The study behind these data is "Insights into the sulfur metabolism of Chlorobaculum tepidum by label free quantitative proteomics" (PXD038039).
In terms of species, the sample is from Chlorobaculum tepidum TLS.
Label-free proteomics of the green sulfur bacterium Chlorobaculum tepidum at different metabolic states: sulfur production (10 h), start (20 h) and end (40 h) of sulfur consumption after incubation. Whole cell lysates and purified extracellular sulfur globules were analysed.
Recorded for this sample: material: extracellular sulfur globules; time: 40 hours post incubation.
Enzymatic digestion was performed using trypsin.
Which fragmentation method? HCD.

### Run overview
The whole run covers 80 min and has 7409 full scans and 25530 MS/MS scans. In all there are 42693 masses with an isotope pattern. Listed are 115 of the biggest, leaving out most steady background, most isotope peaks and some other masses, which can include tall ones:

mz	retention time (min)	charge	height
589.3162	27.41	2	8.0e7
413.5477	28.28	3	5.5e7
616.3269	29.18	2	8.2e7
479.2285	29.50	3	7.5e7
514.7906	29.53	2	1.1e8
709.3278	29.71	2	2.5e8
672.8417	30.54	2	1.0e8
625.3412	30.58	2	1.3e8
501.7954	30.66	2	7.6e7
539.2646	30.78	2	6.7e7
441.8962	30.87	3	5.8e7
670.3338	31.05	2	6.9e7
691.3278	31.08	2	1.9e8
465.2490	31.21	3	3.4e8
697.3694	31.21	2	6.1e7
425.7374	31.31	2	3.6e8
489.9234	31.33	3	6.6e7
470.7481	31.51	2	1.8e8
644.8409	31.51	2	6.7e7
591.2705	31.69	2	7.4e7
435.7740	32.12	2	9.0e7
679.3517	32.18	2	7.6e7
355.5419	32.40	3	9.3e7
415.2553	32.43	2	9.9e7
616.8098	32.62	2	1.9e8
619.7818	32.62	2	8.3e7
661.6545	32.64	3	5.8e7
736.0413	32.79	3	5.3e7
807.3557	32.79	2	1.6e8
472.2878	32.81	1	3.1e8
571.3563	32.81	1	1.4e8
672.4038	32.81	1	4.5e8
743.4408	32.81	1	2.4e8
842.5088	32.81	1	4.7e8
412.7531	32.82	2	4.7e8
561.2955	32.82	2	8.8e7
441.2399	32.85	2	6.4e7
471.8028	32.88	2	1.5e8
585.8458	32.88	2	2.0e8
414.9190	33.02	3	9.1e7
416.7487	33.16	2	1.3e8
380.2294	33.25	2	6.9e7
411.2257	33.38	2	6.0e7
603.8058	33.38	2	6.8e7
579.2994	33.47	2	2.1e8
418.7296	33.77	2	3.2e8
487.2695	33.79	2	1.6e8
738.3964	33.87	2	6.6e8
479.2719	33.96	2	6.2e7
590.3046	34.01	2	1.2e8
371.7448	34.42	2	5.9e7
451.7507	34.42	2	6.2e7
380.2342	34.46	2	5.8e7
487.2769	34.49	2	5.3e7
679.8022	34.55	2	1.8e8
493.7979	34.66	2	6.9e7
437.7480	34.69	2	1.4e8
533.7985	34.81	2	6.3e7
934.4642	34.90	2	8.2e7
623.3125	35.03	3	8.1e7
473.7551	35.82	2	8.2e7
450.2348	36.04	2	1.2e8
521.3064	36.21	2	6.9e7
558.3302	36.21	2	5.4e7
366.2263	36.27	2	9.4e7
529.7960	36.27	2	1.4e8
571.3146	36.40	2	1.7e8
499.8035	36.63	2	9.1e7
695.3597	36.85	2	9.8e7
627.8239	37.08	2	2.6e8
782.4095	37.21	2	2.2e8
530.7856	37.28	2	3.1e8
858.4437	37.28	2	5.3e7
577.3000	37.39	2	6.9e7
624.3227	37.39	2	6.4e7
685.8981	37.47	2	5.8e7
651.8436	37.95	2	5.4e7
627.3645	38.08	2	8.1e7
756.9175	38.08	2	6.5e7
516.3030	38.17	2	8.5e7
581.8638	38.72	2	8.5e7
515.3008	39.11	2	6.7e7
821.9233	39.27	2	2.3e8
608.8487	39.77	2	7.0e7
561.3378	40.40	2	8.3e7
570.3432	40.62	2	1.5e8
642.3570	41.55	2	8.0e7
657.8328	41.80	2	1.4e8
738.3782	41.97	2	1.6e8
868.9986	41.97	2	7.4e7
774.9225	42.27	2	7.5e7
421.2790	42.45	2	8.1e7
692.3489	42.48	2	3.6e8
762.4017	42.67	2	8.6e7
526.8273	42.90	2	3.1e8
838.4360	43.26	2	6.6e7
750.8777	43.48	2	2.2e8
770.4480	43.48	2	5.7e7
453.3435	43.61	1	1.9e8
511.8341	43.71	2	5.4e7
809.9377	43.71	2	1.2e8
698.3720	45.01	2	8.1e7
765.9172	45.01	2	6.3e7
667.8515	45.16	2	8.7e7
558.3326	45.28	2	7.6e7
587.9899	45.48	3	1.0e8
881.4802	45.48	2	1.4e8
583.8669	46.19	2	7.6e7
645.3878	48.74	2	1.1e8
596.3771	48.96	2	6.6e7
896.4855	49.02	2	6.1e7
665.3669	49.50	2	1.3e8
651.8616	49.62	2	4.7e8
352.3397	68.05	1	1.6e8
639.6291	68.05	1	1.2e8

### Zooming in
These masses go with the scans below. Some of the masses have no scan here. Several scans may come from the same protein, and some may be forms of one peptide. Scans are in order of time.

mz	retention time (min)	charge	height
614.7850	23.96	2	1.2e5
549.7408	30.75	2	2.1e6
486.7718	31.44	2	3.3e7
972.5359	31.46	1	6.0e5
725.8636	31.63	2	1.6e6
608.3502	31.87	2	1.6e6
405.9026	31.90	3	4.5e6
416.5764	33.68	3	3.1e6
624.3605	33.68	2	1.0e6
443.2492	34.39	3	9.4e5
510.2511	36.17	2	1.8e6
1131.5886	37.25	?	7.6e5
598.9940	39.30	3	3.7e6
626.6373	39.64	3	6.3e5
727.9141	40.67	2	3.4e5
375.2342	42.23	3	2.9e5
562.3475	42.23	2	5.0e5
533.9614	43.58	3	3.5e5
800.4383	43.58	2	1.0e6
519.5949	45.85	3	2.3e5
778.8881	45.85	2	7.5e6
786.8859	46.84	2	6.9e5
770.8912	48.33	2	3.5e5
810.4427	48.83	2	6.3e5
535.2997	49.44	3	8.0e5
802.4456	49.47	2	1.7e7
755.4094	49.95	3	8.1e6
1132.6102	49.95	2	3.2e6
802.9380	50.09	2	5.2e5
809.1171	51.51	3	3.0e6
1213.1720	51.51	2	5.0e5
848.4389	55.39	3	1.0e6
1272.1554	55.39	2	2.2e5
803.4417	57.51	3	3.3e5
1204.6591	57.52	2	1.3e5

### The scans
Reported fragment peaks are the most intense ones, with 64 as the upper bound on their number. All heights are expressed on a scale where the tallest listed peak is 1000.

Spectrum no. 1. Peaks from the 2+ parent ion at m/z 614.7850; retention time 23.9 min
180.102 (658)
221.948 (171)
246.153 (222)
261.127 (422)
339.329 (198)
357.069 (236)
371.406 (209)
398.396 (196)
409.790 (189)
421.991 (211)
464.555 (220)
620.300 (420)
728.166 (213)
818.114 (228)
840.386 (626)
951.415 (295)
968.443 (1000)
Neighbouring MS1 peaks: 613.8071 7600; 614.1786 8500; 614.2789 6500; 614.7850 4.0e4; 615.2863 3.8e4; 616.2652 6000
Suggested sequence: IM[Oxidation]QGYSSEAAR (very likely)
Source protein: LipD protein, putative (CT2049, Q8KAV2)
Assignments: y2 (246.153), y6 (620.300), y8 (840.386), y9 (968.443), b2 (261.127), y9-17 (951.415)

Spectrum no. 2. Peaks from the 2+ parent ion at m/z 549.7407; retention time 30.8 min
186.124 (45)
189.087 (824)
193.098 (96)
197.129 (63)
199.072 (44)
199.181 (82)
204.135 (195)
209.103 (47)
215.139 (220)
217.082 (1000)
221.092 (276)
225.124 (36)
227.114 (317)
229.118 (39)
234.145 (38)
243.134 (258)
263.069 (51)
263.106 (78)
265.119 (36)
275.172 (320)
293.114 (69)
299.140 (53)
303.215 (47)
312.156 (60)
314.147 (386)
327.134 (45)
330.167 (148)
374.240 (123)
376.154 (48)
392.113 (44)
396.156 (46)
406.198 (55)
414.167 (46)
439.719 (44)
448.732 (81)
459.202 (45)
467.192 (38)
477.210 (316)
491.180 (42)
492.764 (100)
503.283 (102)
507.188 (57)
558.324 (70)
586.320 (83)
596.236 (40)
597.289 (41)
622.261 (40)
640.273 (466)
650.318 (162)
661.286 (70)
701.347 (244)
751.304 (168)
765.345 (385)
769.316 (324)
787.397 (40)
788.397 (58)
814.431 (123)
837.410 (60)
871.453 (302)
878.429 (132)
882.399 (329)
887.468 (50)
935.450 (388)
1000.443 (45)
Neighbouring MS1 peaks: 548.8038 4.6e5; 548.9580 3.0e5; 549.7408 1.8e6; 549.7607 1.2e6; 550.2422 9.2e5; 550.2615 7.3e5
Suggested sequence: SELEYYSAH (near certain)
Source protein: LipD protein, putative (CT2049, Q8KAV2)
Assignments: y2 (227.114), y3 (314.147), y4 (477.210), y5 (640.273), y6 (769.316), y7 (882.399), b2 (217.082), b3 (330.167), y2-18 (209.103), y4-18 (459.202), y6-18 (751.304), y6-18^2+ (376.154), b2-18 (199.072), b3-18 (312.156), a2 (189.087), int. EL-28 (215.139), int. EL-18 (225.124), int. EL (243.134), int. EY-28 (265.119), int. EY (293.114), int. YY-28 (299.140), int. YY (327.134), int. YYS-18 (396.156), int. LEY (406.198), int. YYS (414.167)
Looks chimeric with: YGLDM[Oxidation]EVAGK (2+, m/z 549.76): y2 (204.135), b2 (221.092), y3 (275.172), y4 (374.240), y5 (503.283), b5 (596.236), y6 (650.318), y7 (765.345), y8 (878.429), y9 (935.450)

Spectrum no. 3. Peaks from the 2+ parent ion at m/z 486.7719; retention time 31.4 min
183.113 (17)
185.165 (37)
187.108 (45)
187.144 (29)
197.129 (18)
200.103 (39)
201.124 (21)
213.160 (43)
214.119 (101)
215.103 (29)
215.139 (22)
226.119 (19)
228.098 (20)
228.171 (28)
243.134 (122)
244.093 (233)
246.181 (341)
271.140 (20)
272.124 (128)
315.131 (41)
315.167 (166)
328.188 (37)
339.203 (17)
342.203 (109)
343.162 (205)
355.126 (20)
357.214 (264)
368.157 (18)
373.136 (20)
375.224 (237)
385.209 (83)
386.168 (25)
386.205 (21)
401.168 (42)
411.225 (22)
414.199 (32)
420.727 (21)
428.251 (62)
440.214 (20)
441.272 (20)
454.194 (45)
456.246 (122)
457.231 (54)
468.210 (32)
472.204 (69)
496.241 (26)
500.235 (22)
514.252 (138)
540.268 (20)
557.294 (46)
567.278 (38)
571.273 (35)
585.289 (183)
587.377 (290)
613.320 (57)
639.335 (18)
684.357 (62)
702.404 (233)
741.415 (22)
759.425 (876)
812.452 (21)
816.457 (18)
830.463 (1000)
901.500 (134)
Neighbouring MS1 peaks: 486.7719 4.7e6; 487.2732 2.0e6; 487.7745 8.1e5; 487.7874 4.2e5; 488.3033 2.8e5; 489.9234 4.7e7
Suggested sequence: AAAGDVIEVK (near certain)
Source protein: Large ribosomal subunit protein bL21 (rplU, Q8KCB8)
Assignments: y2 (246.181), y3 (375.224), y5 (587.377), y6 (702.404), y7 (759.425), y8 (830.463), y9 (901.500), b3 (214.119), b4 (271.140), b5 (386.168), y2-18 (228.171), y3-18 (357.214), y7-18 (741.415), y8-18 (812.452), b5-18 (368.157), int. VI-28 (185.165), int. DV-28 (187.108), int. AAG (200.103), int. VI (213.160), int. DV (215.103), int. IE-28 (215.139), int. IE (243.134), int. AGD (244.093), int. GDV (272.124), int. AAGD (315.131), int. DVI (328.188), int. VIE (342.203), int. AGDV (343.162), int. GDVI (385.209), int. VIEV (441.272), int. DVIE (457.231)

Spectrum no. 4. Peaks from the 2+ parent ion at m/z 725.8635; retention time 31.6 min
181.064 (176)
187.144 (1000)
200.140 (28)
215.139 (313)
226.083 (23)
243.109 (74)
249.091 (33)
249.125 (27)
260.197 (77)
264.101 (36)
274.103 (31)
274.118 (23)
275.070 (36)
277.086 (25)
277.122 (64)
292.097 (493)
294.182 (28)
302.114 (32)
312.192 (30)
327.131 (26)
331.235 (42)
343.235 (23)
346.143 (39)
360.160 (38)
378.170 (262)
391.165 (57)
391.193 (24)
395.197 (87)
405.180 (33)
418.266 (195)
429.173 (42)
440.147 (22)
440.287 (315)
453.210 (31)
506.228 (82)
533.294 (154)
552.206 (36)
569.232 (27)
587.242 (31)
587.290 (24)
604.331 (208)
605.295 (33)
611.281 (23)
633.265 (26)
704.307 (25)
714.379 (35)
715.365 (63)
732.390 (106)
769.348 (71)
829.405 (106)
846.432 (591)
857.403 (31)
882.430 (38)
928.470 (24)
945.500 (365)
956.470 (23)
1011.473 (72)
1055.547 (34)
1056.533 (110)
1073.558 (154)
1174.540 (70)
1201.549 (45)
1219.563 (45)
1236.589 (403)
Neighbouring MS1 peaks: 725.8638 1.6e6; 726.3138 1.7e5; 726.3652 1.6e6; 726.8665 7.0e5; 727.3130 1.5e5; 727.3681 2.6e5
Suggested sequence: TLM[Dioxidation]QVNQADSALK (very likely)
Source protein: Large ribosomal subunit protein bL21 (rplU, Q8KCB8)
Assignments: y2 (260.197), y3 (331.235), y4 (418.266), y5 (533.294), y6 (604.331), y7 (732.390), y8 (846.432), y9 (945.500), y10 (1073.558), y11 (1236.589), b2 (215.139), b3 (378.170), b4 (506.228), b5 (605.295), y7-18 (714.379), y7-17 (715.365), y8-17 (829.405), y9-17 (928.470), y10-18 (1055.547), y10-17 (1056.533), y11-17 (1219.563), b3-18 (360.160), b5-18 (587.290), a2 (187.144), int. NQ (243.109), int. LM[Dioxidation]-28 (249.125), int. M[Dioxidation]Q-28 (264.101), int. ADS (274.103), int. LM[Dioxidation] (277.122), int. M[Dioxidation]Q (292.097), int. M[Dioxidation]QV (391.165), int. LM[Dioxidation]Q (405.180), int. NQAD (429.173)

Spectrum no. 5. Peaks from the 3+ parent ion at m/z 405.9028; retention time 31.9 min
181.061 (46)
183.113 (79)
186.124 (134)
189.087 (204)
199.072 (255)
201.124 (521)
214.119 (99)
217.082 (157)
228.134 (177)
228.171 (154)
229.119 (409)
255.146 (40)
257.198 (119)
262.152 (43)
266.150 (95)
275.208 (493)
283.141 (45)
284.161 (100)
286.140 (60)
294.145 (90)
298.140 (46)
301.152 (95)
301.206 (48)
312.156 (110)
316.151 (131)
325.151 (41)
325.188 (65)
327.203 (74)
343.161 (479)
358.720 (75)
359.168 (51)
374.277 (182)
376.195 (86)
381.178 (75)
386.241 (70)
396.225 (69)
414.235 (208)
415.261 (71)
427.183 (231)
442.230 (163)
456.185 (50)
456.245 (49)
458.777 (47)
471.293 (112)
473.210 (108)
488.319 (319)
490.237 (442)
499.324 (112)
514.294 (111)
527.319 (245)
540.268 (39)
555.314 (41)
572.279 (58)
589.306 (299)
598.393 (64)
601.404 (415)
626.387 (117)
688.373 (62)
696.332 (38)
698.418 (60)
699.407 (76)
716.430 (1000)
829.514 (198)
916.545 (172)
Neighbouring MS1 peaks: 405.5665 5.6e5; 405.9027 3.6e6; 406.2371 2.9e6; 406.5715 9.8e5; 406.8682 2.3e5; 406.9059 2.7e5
Suggested sequence: AVESIDLNVKK (near certain)
Source protein: LipD protein, putative (CT2049, Q8KAV2)
Assignments: y2 (275.208), y3 (374.277), y4 (488.319), y5 (601.404), y5^2+ (301.206), y6 (716.430), y6^2+ (358.720), y7 (829.514), y7^2+ (415.261), y8 (916.545), y8^2+ (458.777), y2-18 (257.198), y4-17 (471.293), y6-18 (698.418), y6-17 (699.407), y9-18^2+ (514.294), int. VES-18 (298.140), int. VES (316.151), int. LNV (327.203), int. DLN (343.161), int. DLNV (442.230), int. IDLN (456.245)

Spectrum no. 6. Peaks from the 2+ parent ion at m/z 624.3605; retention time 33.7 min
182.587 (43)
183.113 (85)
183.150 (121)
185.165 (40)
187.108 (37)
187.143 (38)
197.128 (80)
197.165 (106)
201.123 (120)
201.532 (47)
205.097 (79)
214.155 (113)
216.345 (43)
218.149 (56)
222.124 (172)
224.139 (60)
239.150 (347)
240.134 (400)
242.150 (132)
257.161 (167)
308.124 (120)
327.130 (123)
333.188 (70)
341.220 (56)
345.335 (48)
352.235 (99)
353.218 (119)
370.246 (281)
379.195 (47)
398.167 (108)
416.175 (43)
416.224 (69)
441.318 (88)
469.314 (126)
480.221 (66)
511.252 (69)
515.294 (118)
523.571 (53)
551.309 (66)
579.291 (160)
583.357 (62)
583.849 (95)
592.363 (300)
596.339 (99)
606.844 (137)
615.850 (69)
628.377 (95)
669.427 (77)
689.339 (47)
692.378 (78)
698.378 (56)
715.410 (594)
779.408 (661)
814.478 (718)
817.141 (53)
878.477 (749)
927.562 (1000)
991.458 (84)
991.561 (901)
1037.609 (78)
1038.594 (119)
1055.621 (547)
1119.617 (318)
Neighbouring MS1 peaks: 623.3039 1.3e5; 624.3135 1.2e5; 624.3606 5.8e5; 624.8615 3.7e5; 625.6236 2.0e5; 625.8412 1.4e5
Suggested sequence: KQIVSLVM[Oxidation]GTR (near certain)
Source protein: Magnesium-chelatase 67 kDa subunit (bchD, Q93SW0)
Assignments: y3 (333.188), y4 (480.221), y5 (579.291), y6 (692.378), y7 (779.408), y8 (878.477), y9 (991.561), y10 (1119.617), b2 (257.161), b3 (370.246), b4 (469.314), b6 (669.427), y4-64 (416.224), y5-64 (515.294), y6-64 (628.377), y7-64 (715.410), y8-64 (814.478), y9-64 (927.562), y10-64 (1055.621), y10-18^2+ (551.309), b2-18 (239.150), b2-17 (240.134), b3-18 (352.235), b3-17 (353.218), a4 (441.318), precursor-64^2+ (592.363), precursor-17^2+ (615.850), int. SL-18 (183.113), int. VS (187.108), int. SL (201.123), int. QI-28 (214.155), int. QI (242.150), int. QIV (341.220)

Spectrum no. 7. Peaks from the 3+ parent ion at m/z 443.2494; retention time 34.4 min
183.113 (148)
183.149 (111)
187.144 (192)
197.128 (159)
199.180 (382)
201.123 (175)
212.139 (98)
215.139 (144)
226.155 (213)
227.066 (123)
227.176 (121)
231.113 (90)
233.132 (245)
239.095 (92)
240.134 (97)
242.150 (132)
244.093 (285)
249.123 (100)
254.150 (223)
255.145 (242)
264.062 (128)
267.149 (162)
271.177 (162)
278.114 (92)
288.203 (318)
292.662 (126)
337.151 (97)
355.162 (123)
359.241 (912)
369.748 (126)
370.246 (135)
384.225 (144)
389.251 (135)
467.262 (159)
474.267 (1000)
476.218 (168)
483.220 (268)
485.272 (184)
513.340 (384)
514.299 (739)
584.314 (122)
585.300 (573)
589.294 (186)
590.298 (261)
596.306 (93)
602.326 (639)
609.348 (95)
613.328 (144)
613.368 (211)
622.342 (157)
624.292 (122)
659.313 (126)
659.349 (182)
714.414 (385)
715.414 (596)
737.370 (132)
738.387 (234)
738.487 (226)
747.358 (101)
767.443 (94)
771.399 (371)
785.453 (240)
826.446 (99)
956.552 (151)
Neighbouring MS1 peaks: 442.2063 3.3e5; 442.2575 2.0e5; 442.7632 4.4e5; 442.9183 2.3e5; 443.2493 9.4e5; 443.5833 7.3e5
Suggested sequence: DQKLQIQDAIR (near certain)
Source protein: LipD protein, putative (CT2049, Q8KAV2)
Assignments: y2 (288.203), y3 (359.241), y4 (474.267), y5 (602.326), y6 (715.414), y8 (956.552), b2 (244.093), b4 (485.272), b5 (613.328), y2-17 (271.177), y5-18 (584.314), y5-17 (585.300), y5-18^2+ (292.662), y7-17 (826.446), b2-17 (227.066), b3-17 (355.162), b4-18 (467.262), b5-17 (596.306), int. LQ (242.150), int. QKL (370.246)

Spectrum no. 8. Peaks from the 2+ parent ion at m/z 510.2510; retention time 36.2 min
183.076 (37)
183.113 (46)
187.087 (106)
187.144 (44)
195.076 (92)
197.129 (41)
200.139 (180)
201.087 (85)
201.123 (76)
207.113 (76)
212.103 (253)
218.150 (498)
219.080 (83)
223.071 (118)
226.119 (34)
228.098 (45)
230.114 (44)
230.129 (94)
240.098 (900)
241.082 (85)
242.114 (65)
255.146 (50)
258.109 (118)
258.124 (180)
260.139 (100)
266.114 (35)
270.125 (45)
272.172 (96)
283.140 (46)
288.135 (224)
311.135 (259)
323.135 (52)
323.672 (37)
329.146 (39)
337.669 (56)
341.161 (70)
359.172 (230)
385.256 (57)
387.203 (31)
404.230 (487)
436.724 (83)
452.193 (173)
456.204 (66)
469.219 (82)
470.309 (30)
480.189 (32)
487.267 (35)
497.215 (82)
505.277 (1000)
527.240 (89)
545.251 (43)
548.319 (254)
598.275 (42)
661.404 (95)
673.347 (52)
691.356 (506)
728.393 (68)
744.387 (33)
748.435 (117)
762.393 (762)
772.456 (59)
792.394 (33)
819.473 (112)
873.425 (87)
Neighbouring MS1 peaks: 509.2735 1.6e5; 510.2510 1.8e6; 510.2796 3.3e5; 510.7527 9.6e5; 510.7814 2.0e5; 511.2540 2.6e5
Suggested sequence: EQAWTWAK (near certain)
Source protein: LipD protein, putative (CT2049, Q8KAV2)
Assignments: y2 (218.150), y3 (404.230), y4 (505.277), y5 (691.356), y6 (762.393), b2 (258.109), b3 (329.146), y2-18 (200.139), y2-17 (201.123), y3-17 (387.203), y4-18 (487.267), y5-18 (673.347), y5-17^2+ (337.669), y6-18 (744.387), y7-17 (873.425), y7-18^2+ (436.724), b2-18 (240.098), b2-17 (241.082), b3-18 (311.135), b4-18 (497.215), a2 (230.114), int. AW-28 (230.129), int. AW (258.124), int. WT-28 (260.139), int. WT-18 (270.125), int. WT (288.135), int. AWT-18 (341.161), int. AWT (359.172), int. AWTW (545.251)
Looks chimeric with: EAASLYIPR (2+, m/z 510.28): b2 (201.087), y2 (272.172), y3 (385.256), y4 (548.319), y5 (661.404), y6 (748.435), y7 (819.473)

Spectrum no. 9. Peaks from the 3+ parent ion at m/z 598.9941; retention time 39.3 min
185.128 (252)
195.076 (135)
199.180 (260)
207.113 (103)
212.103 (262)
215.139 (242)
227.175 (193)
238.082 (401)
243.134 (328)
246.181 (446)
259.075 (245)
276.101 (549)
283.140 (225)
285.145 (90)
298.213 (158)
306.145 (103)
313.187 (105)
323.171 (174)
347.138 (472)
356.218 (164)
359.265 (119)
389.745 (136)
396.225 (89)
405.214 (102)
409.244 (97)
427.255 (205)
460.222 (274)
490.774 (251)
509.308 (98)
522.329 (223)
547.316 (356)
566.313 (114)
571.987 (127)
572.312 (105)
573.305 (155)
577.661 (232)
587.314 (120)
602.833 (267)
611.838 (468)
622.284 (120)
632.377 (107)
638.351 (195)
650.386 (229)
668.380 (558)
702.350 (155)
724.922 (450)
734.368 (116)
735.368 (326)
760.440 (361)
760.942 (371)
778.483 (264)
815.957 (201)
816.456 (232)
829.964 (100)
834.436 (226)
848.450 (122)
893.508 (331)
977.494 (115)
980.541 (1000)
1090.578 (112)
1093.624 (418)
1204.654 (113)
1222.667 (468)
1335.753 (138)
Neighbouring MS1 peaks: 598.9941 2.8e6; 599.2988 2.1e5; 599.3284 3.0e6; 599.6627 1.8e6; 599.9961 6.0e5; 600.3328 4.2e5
Suggested sequence: M[Oxidation]QALIEISDKQYLVK (near certain)
Source protein: Large ribosomal subunit protein bL21 (rplU, Q8KCB8)
Assignments: y2 (246.181), y3 (359.265), y4 (522.329), y5 (650.386), y6 (778.483), y6^2+ (389.745), y7 (893.508), y8 (980.541), y8^2+ (490.774), y9 (1093.624), y9^2+ (547.316), y10 (1222.667), y10^2+ (611.838), y11 (1335.753), y11^2+ (668.380), y12^2+ (724.922), y13^2+ (760.440), b2 (276.101), b3 (347.138), b4 (460.222), b5 (573.305), b6 (702.350), y10-18 (1204.654), y10-18^2+ (602.833), y14-17^2+ (815.957), b2-64 (212.103), b2-17 (259.075), b3-64 (283.140), b4-64 (396.225), b5-64 (509.308), b6-64 (638.351), precursor-64^3+ (577.661), int. AL (185.128), int. LI-28 (199.180), int. IE-28 (215.139), int. LI (227.175), int. IE (243.134), int. ALI (298.213), int. QAL (313.187), int. LIE (356.218), int. QYL (405.214), int. ALIE (427.255), y13^2+ isotope (760.942), y14-17^2+ isotope (816.456)

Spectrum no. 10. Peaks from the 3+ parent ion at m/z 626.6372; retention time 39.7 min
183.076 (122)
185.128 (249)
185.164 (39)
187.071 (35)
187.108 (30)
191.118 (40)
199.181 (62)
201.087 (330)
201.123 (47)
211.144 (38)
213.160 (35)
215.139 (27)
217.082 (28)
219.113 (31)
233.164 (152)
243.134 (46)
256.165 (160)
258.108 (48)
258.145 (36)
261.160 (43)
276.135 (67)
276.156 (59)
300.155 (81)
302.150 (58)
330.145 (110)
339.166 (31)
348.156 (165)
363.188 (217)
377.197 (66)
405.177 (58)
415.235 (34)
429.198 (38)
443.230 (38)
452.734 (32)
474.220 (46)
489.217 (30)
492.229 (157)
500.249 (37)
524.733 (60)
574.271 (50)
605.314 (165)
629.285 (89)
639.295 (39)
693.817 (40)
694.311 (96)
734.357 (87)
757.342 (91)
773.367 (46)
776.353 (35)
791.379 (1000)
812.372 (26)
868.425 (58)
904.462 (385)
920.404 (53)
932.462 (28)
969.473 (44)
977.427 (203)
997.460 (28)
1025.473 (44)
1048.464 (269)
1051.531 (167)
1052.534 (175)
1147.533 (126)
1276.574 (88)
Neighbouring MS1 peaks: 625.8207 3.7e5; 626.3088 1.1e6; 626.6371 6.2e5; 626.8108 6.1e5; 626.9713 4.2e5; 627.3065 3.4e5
Suggested sequence: ALAAFQEVAGYQHDMAR (near certain)
Source protein: LipD protein, putative (CT2049, Q8KAV2)
Assignments: y3 (377.197), y4 (492.229), y5 (629.285), y6 (757.342), y7 (920.404), y8 (977.427), y8^2+ (489.217), y9 (1048.464), y9^2+ (524.733), y10 (1147.533), y10^2+ (574.271), y11 (1276.574), y13^2+ (776.353), b2 (185.128), b3 (256.165), y12-18^2+ (693.817), y12-17^2+ (694.311), int. EVA (300.155), int. FQE (405.177)
Looks chimeric with: EAFLGELESEK (2+, m/z 626.31): b2 (201.087), y2 (276.156), b3 (348.156), y3 (363.188), y5 (605.314), y6 (734.357), y7 (791.379), y8 (904.462), y9 (1051.531)

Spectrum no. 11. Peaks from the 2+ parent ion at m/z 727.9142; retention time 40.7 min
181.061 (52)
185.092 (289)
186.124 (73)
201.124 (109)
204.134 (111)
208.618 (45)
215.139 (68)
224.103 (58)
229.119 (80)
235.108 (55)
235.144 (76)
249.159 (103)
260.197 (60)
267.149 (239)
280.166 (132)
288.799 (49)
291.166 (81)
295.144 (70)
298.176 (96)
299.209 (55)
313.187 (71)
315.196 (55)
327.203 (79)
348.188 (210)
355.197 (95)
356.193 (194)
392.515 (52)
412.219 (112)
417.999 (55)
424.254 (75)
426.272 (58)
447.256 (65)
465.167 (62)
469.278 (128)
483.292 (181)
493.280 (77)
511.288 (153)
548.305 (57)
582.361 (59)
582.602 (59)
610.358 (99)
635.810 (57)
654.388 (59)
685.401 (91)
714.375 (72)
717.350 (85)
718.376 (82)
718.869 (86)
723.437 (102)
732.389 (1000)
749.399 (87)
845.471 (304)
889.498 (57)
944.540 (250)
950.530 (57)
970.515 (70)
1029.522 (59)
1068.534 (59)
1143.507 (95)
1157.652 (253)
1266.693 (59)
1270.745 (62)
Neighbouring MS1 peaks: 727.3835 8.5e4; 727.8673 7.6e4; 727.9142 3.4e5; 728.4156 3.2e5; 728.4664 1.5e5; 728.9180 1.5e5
Suggested sequence: PSLGGVVIPSTVGSGK (near certain)
Source protein: Magnesium-chelatase 67 kDa subunit (bchD, Q93SW0)
Assignments: y2 (204.134), y3 (291.166), y4 (348.188), y5 (447.256), y6 (548.305), y8 (732.389), y9 (845.471), y10 (944.540), y13 (1157.652), y14 (1270.745), b2 (185.092), b3 (298.176), b4 (355.197), b5 (412.219), b6 (511.288), b7 (610.358), b8 (723.437), y2-18 (186.124), y8-18 (714.375), b3-18 (280.166), b6-18 (493.280), a4 (327.203), a6 (483.292), a7 (582.361), int. SL (201.124), int. GGVV (313.187)

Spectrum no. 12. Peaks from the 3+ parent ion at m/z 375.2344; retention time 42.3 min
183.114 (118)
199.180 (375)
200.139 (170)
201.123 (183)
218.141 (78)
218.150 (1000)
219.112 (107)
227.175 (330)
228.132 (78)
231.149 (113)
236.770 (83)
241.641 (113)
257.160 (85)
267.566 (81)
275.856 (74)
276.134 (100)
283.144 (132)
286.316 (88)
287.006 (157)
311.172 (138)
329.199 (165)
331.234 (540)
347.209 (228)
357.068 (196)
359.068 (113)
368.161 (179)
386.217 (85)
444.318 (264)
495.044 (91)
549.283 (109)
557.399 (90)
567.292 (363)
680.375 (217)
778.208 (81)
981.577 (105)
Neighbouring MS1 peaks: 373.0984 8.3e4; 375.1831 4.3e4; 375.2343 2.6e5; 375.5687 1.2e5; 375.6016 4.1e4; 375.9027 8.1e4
Suggested sequence: KAFYGLILAK (near certain)
Source protein: LipD protein, putative (CT2049, Q8KAV2)
Assignments: y2 (218.150), y3 (331.234), y4 (444.318), y5 (557.399), b2 (200.139), b3 (347.209), b5 (567.292), b6 (680.375), y2-17 (201.123), b2-17 (183.114), b3-18 (329.199), b5-18 (549.283), int. LI-28 (199.180), int. AF (219.112), int. LI (227.175), int. FYG (368.161)

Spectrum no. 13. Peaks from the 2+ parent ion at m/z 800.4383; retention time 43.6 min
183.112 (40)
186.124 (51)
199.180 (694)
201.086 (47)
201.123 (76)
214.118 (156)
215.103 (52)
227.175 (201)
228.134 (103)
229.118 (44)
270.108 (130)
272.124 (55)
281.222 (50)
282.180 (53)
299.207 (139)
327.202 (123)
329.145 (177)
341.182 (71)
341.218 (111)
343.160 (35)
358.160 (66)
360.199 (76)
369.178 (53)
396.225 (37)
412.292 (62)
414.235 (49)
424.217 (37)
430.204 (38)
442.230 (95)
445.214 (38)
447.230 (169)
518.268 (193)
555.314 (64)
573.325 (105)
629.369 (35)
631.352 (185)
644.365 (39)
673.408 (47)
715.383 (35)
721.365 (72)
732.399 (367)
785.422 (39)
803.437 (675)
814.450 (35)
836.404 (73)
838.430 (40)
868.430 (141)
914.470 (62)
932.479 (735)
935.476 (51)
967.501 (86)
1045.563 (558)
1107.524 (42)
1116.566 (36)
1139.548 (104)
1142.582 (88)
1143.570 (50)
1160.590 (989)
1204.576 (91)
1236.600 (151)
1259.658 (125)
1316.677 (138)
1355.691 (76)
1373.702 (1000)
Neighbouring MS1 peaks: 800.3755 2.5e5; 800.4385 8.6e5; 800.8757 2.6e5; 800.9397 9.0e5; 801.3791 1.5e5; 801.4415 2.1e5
Suggested sequence: LIGGVDLEATLASGQR (near certain)
Source protein: Magnesium-chelatase 67 kDa subunit (bchD, Q93SW0)
Assignments: y3 (360.199), y4 (447.230), y5 (518.268), y6 (631.352), y7 (732.399), y8 (803.437), y9 (932.479), y10 (1045.563), y11 (1160.590), y12 (1259.658), y13 (1316.677), y14 (1373.702), b2 (227.175), b4 (341.218), b6 (555.314), y4-17 (430.204), y8-18 (785.422), y9-18 (914.470), y11-18 (1142.582), y11-17 (1143.570), y14-18 (1355.691), a2 (199.180), int. EA (201.086), int. DL-28 (201.123), int. GGV (214.118), int. VD (215.103), int. IGG (228.134), int. DL (229.118), int. GVD (272.124), int. IGGV (327.202), int. GGVD (329.145), int. DLE (358.160)

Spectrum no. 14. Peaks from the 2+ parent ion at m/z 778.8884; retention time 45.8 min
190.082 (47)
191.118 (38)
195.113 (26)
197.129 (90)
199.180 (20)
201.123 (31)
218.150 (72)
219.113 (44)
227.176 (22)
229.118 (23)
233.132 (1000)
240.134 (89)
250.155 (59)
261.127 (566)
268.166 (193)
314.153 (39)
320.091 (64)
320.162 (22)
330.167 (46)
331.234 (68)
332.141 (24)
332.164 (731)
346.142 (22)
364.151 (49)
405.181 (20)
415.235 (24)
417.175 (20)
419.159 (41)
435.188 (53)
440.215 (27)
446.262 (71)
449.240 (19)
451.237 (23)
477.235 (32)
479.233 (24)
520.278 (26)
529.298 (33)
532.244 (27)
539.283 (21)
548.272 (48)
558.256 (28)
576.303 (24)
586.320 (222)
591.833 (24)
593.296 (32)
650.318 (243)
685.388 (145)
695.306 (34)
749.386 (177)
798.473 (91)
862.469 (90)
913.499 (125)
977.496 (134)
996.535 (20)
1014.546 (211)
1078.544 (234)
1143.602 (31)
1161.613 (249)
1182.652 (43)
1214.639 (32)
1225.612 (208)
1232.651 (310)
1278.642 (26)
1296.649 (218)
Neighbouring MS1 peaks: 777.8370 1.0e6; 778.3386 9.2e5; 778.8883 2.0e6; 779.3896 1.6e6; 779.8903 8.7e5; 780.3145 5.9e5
Suggested sequence: M[Oxidation]IAFTDIVGM[Oxidation]DLAK (near certain)
Source protein: Magnesium-chelatase 67 kDa subunit (bchD, Q93SW0)
Assignments: y2 (218.150), y3 (331.234), y4 (446.262), y5 (593.296), y6 (650.318), y7 (749.386), y8 (862.469), y9 (977.496), y10 (1078.544), y11 (1225.612), y12 (1296.649), b2 (261.127), b3 (332.164), b4 (479.233), b6 (695.306), y2-17 (201.123), y5-64 (529.298), y6-64 (586.320), y7-64 (685.388), y8-64 (798.473), y9-64 (913.499), y10-64 (1014.546), y11-64 (1161.613), y12-64 (1232.651), y12-18 (1278.642), b2-64 (197.129), b3-64 (268.166), b3-18 (314.153), b4-64 (415.235), a2 (233.132), a4 (451.237), int. AF-28 (191.118), int. AF (219.113), int. DI (229.118), int. GM[Oxidation]D (320.091), int. AFT (320.162), int. TDI (330.167), int. FTD-18 (346.142), int. FTD (364.151), int. VGM[Oxidation]D (419.159), int. AFTD (435.188), int. FTDI (477.235)

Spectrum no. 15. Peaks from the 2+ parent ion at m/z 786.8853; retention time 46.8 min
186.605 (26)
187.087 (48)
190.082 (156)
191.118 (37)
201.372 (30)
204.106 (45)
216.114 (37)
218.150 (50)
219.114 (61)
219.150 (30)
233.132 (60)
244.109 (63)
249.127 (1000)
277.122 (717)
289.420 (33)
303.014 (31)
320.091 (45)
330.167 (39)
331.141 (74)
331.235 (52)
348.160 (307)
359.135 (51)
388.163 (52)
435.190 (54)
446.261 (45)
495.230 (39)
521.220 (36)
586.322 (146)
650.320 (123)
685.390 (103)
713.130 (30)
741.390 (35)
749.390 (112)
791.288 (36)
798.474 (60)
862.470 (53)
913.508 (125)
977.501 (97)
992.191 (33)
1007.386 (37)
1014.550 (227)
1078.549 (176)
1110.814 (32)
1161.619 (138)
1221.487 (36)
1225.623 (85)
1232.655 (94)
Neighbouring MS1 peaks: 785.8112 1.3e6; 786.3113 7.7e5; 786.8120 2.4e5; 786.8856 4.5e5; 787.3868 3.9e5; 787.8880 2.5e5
Against scan 14, the neutral mass is about 15.99 Da heavier. Recurring here: that scan's y3, y4, y6, y7, y8, y9, y10 and y11. Moved by the same mass: that scan's b2 to 277.122, b3 to 348.160, b4 to 495.230.
Suggested sequence: M[Dioxidation]IAFTDIVGM[Oxidation]DLAK (very likely)
Source protein: Magnesium-chelatase 67 kDa subunit (bchD, Q93SW0)
Assignments: y2 (218.150), y3 (331.235), y4 (446.261), y6 (650.320), y7 (749.390), y8 (862.470), y9 (977.501), y10 (1078.549), y11 (1225.623), b2 (277.122), b3 (348.160), b4 (495.230), y6-64 (586.322), y7-64 (685.390), y8-64 (798.474), y9-64 (913.508), y10-64 (1014.550), y11-64 (1161.619), y12-64 (1232.655), a2 (249.127), int. AF-28 (191.118), int. AF (219.114), int. GM[Oxidation]D (320.091), int. TDI (330.167), int. AFTD (435.190)

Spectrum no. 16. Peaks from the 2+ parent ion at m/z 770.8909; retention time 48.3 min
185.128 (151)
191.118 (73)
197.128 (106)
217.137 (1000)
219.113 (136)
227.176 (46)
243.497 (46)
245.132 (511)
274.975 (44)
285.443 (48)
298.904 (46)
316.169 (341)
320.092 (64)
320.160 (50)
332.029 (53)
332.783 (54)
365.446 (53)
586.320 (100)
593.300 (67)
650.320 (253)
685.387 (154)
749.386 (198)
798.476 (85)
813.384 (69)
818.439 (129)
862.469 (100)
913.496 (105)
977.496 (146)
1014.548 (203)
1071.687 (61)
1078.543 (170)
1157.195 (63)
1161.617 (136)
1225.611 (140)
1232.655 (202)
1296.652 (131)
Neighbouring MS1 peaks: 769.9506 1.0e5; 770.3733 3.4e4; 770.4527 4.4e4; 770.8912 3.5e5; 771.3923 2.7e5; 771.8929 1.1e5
Compared with scan 14, this peptide measures about 16.00 Da lighter. The peaks in common include scan 14's y5, y6, y7, y8, y9, y10, y11 and y12. Moved by the same mass: scan 14's b2 to 245.132, b3 to 316.169.
Suggested sequence: MIAFTDIVGM[Oxidation]DLAK (near certain)
Source protein: Magnesium-chelatase 67 kDa subunit (bchD, Q93SW0)
Assignments: y5 (593.300), y6 (650.320), y7 (749.386), y8 (862.469), y9 (977.496), y10 (1078.543), y11 (1225.611), y12 (1296.652), b2 (245.132), b3 (316.169), y6-64 (586.320), y7-64 (685.387), y8-64 (798.476), y9-64 (913.496), y10-64 (1014.548), y11-64 (1161.617), y12-64 (1232.655), a2 (217.137), int. IA (185.128), int. AF-28 (191.118), int. AF (219.113), int. GM[Oxidation]D (320.092), int. AFT (320.160)

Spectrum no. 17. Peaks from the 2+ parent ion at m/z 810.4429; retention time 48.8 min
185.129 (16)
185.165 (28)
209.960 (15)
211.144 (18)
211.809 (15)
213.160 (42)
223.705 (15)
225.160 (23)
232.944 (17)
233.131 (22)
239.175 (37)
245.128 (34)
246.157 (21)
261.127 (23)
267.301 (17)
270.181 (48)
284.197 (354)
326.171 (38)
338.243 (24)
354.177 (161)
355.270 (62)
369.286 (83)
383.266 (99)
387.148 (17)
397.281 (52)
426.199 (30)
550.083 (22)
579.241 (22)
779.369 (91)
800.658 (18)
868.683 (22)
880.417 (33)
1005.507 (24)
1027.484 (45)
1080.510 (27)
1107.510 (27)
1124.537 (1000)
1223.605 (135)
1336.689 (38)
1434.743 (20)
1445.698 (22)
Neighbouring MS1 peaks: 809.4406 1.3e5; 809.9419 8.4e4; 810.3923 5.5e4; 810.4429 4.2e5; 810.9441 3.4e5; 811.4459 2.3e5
Suggested sequence: unknown

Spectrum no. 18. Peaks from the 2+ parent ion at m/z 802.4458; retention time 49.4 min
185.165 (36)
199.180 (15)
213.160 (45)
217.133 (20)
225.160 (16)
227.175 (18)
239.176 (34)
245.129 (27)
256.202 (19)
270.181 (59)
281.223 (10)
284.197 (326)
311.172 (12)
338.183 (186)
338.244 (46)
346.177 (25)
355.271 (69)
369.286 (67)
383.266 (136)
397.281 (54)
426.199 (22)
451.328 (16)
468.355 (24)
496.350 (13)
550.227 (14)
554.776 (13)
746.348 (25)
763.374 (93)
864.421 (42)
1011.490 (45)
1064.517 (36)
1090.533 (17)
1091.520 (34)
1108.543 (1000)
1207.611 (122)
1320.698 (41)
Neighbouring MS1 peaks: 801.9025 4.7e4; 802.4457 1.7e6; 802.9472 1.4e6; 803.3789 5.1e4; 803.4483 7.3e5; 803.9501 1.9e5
Suggested sequence: IGIIVPFTPVNDYR (near certain)
Source protein: Magnesium-chelatase 67 kDa subunit (bchD, Q93SW0)
Assignments: y2 (338.183), y6 (763.374), y7 (864.421), y8 (1011.490), y9 (1108.543), y9^2+ (554.776), y10 (1207.611), y11 (1320.698), b3 (284.197), b4 (397.281), b5 (496.350), y4-17 (550.227), y6-17 (746.348), y9-18 (1090.533), y9-17 (1091.520), a3 (256.202), a4 (369.286), a5 (468.355), int. IV-28 (185.165), int. II-28 (199.180), int. IV (213.160), int. PF-28 (217.133), int. II (227.175), int. PF (245.129), int. PVN (311.172), int. PFT (346.177), int. GIIV (383.266), int. PVND (426.199)

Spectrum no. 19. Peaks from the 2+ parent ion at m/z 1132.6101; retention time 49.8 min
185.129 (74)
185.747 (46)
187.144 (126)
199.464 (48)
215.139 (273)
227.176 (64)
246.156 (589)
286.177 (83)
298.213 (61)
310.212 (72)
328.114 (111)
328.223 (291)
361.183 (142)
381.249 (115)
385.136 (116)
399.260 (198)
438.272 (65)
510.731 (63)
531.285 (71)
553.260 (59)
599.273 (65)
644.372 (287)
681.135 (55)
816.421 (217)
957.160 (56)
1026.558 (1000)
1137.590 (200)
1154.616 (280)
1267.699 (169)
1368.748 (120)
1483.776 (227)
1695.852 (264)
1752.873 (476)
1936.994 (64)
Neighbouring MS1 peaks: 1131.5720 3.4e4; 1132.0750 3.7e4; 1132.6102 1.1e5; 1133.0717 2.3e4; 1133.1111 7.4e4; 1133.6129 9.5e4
Suggested sequence: TILALGPDDTIQPIGDLAVDAR (near certain)
Source protein: LipD protein, putative (CT2049, Q8KAV2)
Assignments: y2 (246.156), y3 (361.183), y5 (531.285), y6 (644.372), y8 (816.421), y10 (1026.558), y11 (1154.616), y12 (1267.699), y13 (1368.748), y14 (1483.776), y16 (1695.852), y17 (1752.873), y19 (1936.994), b2 (215.139), b3 (328.223), b4 (399.260), y11-17 (1137.590), b3-18 (310.212), b4-18 (381.249), a2 (187.144), int. LA (185.129), int. IL (227.176), int. ILA (298.213), int. PDD (328.114), int. GPDD (385.136)

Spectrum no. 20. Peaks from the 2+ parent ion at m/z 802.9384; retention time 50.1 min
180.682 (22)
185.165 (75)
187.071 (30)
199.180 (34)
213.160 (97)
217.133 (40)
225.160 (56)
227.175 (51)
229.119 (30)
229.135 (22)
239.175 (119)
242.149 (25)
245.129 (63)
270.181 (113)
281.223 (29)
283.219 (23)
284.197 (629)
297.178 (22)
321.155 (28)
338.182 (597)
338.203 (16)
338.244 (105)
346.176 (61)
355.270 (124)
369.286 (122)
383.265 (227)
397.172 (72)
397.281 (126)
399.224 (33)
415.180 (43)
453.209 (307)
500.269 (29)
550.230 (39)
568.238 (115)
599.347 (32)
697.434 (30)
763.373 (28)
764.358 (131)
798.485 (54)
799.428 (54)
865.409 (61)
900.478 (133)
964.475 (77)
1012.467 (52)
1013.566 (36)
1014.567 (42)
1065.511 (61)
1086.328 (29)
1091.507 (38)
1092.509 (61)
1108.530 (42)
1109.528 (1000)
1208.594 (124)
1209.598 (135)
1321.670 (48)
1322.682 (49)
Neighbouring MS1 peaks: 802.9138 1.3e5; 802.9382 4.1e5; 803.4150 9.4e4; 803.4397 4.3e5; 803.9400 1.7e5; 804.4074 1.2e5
Against scan 18, the neutral mass is about 0.99 Da heavier. The peaks in common include scan 18's b3, b4 and y2. Shifted by that mass: scan 18's y6 to 764.358, y7 to 865.409, y8 to 1012.467, y9 to 1109.528, y10 to 1208.594.
Suggested sequence: IGIIVPFTPVN[Deamidated]DYR (near certain)
Source protein: Magnesium-chelatase 67 kDa subunit (bchD, Q93SW0)
Assignments: y2 (338.182), y3 (453.209), y4 (568.238), y6 (764.358), y7 (865.409), y8 (1012.467), y9 (1109.528), y10 (1208.594), y11 (1321.670), b3 (284.197), b4 (397.281), y2-17 (321.155), y4-18 (550.230), y9-18 (1091.507), y9-17 (1092.509), a4 (369.286), int. IV-28 (185.165), int. II-28 (199.180), int. IV (213.160), int. PF-28 (217.133), int. II (227.175), int. PF (245.129), int. PFT (346.176), int. GIIV (383.265), y10 isotope (1209.598), y11 isotope (1322.682)

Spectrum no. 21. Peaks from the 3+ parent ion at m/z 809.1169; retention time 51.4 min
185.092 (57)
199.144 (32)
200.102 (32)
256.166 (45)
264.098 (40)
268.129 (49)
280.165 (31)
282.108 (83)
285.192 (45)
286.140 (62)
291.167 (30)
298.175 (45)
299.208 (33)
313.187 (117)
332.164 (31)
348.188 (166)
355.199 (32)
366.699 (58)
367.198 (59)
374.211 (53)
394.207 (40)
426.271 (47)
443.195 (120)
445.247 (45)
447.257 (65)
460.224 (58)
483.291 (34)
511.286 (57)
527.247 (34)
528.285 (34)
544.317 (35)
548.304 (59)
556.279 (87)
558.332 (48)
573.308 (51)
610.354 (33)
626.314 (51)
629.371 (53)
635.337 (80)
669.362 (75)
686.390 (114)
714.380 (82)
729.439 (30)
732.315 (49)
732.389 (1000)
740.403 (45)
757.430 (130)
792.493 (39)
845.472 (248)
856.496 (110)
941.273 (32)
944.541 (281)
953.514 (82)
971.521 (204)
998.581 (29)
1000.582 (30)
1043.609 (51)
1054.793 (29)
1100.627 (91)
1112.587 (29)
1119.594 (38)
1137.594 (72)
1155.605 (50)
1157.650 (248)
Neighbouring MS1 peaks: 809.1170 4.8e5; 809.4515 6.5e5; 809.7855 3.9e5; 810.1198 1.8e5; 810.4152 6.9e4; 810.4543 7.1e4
Against scan 11, the neutral mass is about 970.52 Da heavier. Recurring here: that scan's y3, y4, y5, y6, y8, y9, y10 and y13. Moved by the same mass: that scan's b2 to 1155.605 (b11 here).
Suggested sequence: QALM[Oxidation]LLAVDPSLGGVVIPSTVGSGK (near certain)
Source protein: Magnesium-chelatase 67 kDa subunit (bchD, Q93SW0)
Assignments: y3 (291.167), y4 (348.188), y5 (447.257), y6 (548.304), y7 (635.337), y8 (732.389), y8^2+ (366.699), y9 (845.472), y10 (944.541), y11 (1043.609), y12 (1100.627), y13 (1157.650), b2 (200.102), b3 (313.187), b4 (460.224), b5 (573.308), b6 (686.390), b7 (757.430), b8 (856.496), b9 (971.521), b11 (1155.605), y8-18 (714.380), b4-17 (443.195), b5-17 (556.279), b6-17 (669.362), b7-17 (740.403), b8-64 (792.493), b9-18 (953.514), b11-18 (1137.594), a3 (285.192), int. PS (185.092), int. VV (199.144), int. GVV (256.166), int. PSL-18 (280.165), int. AVD (286.140), int. PSL (298.175), int. ALM[Oxidation] (332.164), int. PSLG (355.199), int. LM[Oxidation]L (374.211), int. ALM[Oxidation]L (445.247), int. PSLGGV (511.286)

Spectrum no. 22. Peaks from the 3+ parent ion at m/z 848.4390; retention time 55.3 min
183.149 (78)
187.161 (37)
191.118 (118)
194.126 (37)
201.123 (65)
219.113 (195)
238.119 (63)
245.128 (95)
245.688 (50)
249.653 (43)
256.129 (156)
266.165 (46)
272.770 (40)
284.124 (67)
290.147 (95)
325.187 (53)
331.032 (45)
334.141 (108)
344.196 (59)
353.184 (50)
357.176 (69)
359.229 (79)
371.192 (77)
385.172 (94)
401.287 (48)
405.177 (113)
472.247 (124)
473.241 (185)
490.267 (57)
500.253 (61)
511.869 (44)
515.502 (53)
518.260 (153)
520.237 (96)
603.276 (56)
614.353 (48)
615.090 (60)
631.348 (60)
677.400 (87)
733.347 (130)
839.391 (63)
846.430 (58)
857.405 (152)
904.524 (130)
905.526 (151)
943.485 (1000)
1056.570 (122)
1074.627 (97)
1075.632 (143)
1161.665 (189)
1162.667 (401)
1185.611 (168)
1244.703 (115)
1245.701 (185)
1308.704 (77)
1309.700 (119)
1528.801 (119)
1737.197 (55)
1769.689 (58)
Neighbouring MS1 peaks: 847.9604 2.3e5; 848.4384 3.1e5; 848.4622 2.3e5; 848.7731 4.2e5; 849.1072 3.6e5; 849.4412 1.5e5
Suggested sequence: AFADILPEGTPFVELPLNVTEDR (near certain)
Source protein: Magnesium-chelatase 67 kDa subunit (bchD, Q93SW0)
Assignments: y4 (520.237), y6 (733.347), y7 (846.430), y8 (943.485), y8^2+ (472.247), y9 (1056.570), y10 (1185.611), y13 (1528.801), b2 (219.113), b3 (290.147), b4 (405.177), b5 (518.260), b6 (631.348), b5-18 (500.253), a2 (191.118), a5 (490.267), int. GTP-18 (238.119), int. GTP (256.129), int. PEG (284.124), int. PLN (325.187), int. FAD (334.141), int. PFV (344.196), int. PEGT (385.172), int. PFVE (473.241)
Looks chimeric with: VSSIM[Oxidation]SGLNIFELLR (2+, m/z 847.96): y3 (401.287), y5 (677.400), y7 (904.524), y9 (1074.627), y10 (1161.665), y11 (1308.704)

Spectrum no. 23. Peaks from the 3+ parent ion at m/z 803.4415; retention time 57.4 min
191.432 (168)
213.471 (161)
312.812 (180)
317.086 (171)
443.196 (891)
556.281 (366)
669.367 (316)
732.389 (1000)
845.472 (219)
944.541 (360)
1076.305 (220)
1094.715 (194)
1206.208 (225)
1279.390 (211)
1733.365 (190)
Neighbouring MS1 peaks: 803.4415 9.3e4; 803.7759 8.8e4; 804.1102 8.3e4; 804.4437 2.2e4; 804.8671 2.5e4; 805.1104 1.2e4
Compared with scan 21, this peptide measures about 17.03 Da lighter. The peaks in common include that scan's y8, y9 and y10. Moved by the same mass: that scan's b4 to 443.196, b5 to 556.281, b6 to 669.367.
Suggested sequence: [Gln->pyro-Glu]-QALM[Oxidation]LLAVDPSLGGVVIPSTVGSGK (very likely)
Source protein: Magnesium-chelatase 67 kDa subunit (bchD, Q93SW0)
Assignments: y8 (732.389), y9 (845.472), y10 (944.541), b4 (443.196), b5 (556.281), b6 (669.367)

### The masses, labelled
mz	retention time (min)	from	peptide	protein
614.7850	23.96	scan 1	IM[Oxidation]QGYSSEAAR	LipD protein, putative (Q8KAV2)
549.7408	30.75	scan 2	SELEYYSAH	LipD protein, putative (Q8KAV2)
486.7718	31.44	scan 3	AAAGDVIEVK	rplU
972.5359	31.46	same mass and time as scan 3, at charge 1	AAAGDVIEVK	rplU
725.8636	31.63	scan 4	TLM[Dioxidation]QVNQADSALK	rplU
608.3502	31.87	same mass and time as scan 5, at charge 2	AVESIDLNVKK	LipD protein, putative (Q8KAV2)
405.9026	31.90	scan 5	AVESIDLNVKK	LipD protein, putative (Q8KAV2)
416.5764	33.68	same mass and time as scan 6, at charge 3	KQIVSLVM[Oxidation]GTR	bchD
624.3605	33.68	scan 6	KQIVSLVM[Oxidation]GTR	bchD
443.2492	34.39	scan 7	DQKLQIQDAIR	LipD protein, putative (Q8KAV2)
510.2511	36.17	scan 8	EQAWTWAK	LipD protein, putative (Q8KAV2)
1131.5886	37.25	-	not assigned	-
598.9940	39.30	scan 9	M[Oxidation]QALIEISDKQYLVK	rplU
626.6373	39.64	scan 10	ALAAFQEVAGYQHDMAR	LipD protein, putative (Q8KAV2)
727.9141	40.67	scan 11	PSLGGVVIPSTVGSGK	bchD
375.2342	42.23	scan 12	KAFYGLILAK	LipD protein, putative (Q8KAV2)
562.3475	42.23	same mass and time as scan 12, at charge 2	KAFYGLILAK	LipD protein, putative (Q8KAV2)
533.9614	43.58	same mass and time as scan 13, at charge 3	LIGGVDLEATLASGQR	bchD
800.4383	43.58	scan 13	LIGGVDLEATLASGQR	bchD
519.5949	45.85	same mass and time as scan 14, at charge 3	M[Oxidation]IAFTDIVGM[Oxidation]DLAK	bchD
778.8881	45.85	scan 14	M[Oxidation]IAFTDIVGM[Oxidation]DLAK	bchD
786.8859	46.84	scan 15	M[Dioxidation]IAFTDIVGM[Oxidation]DLAK	bchD
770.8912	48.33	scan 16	MIAFTDIVGM[Oxidation]DLAK	bchD
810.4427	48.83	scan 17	not assigned	-
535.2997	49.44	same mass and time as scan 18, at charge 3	IGIIVPFTPVNDYR	bchD
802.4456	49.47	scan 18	IGIIVPFTPVNDYR	bchD
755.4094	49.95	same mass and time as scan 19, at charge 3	TILALGPDDTIQPIGDLAVDAR	LipD protein, putative (Q8KAV2)
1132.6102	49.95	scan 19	TILALGPDDTIQPIGDLAVDAR	LipD protein, putative (Q8KAV2)
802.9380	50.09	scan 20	IGIIVPFTPVN[Deamidated]DYR	bchD
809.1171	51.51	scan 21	QALM[Oxidation]LLAVDPSLGGVVIPSTVGSGK	bchD
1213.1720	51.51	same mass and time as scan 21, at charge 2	QALM[Oxidation]LLAVDPSLGGVVIPSTVGSGK	bchD
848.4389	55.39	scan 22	AFADILPEGTPFVELPLNVTEDR	bchD
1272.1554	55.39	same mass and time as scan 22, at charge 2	AFADILPEGTPFVELPLNVTEDR	bchD
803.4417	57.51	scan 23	[Gln->pyro-Glu]-QALM[Oxidation]LLAVDPSLGGVVIPSTVGSGK	bchD
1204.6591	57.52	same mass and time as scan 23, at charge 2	[Gln->pyro-Glu]-QALM[Oxidation]LLAVDPSLGGVVIPSTVGSGK	bchD

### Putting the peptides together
- Scans 1, 2, 5, 7, 8, 10, 12 and 19: 8 peptides of LipD protein, putative (CT2049, Q8KAV2). These scans cover residues 160-179, 191-201, 225-235, 243-264, 282-298, 420-427 and 442-450 of its 450 residues.
- Scans 3, 4 and 9: 3 peptides of Large ribosomal subunit protein bL21 (rplU, Q8KCB8). These scans cover residues 1-15 and 27-49 of its 95 residues.
- Scans 6, 11, 13, 14, 15, 16, 18, 20, 21, 22 and 23: 7 peptides of Magnesium-chelatase 67 kDa subunit (bchD, Q93SW0). These scans cover residues 1-39, 45-83, 159-172 and 175-185 of its 620 residues.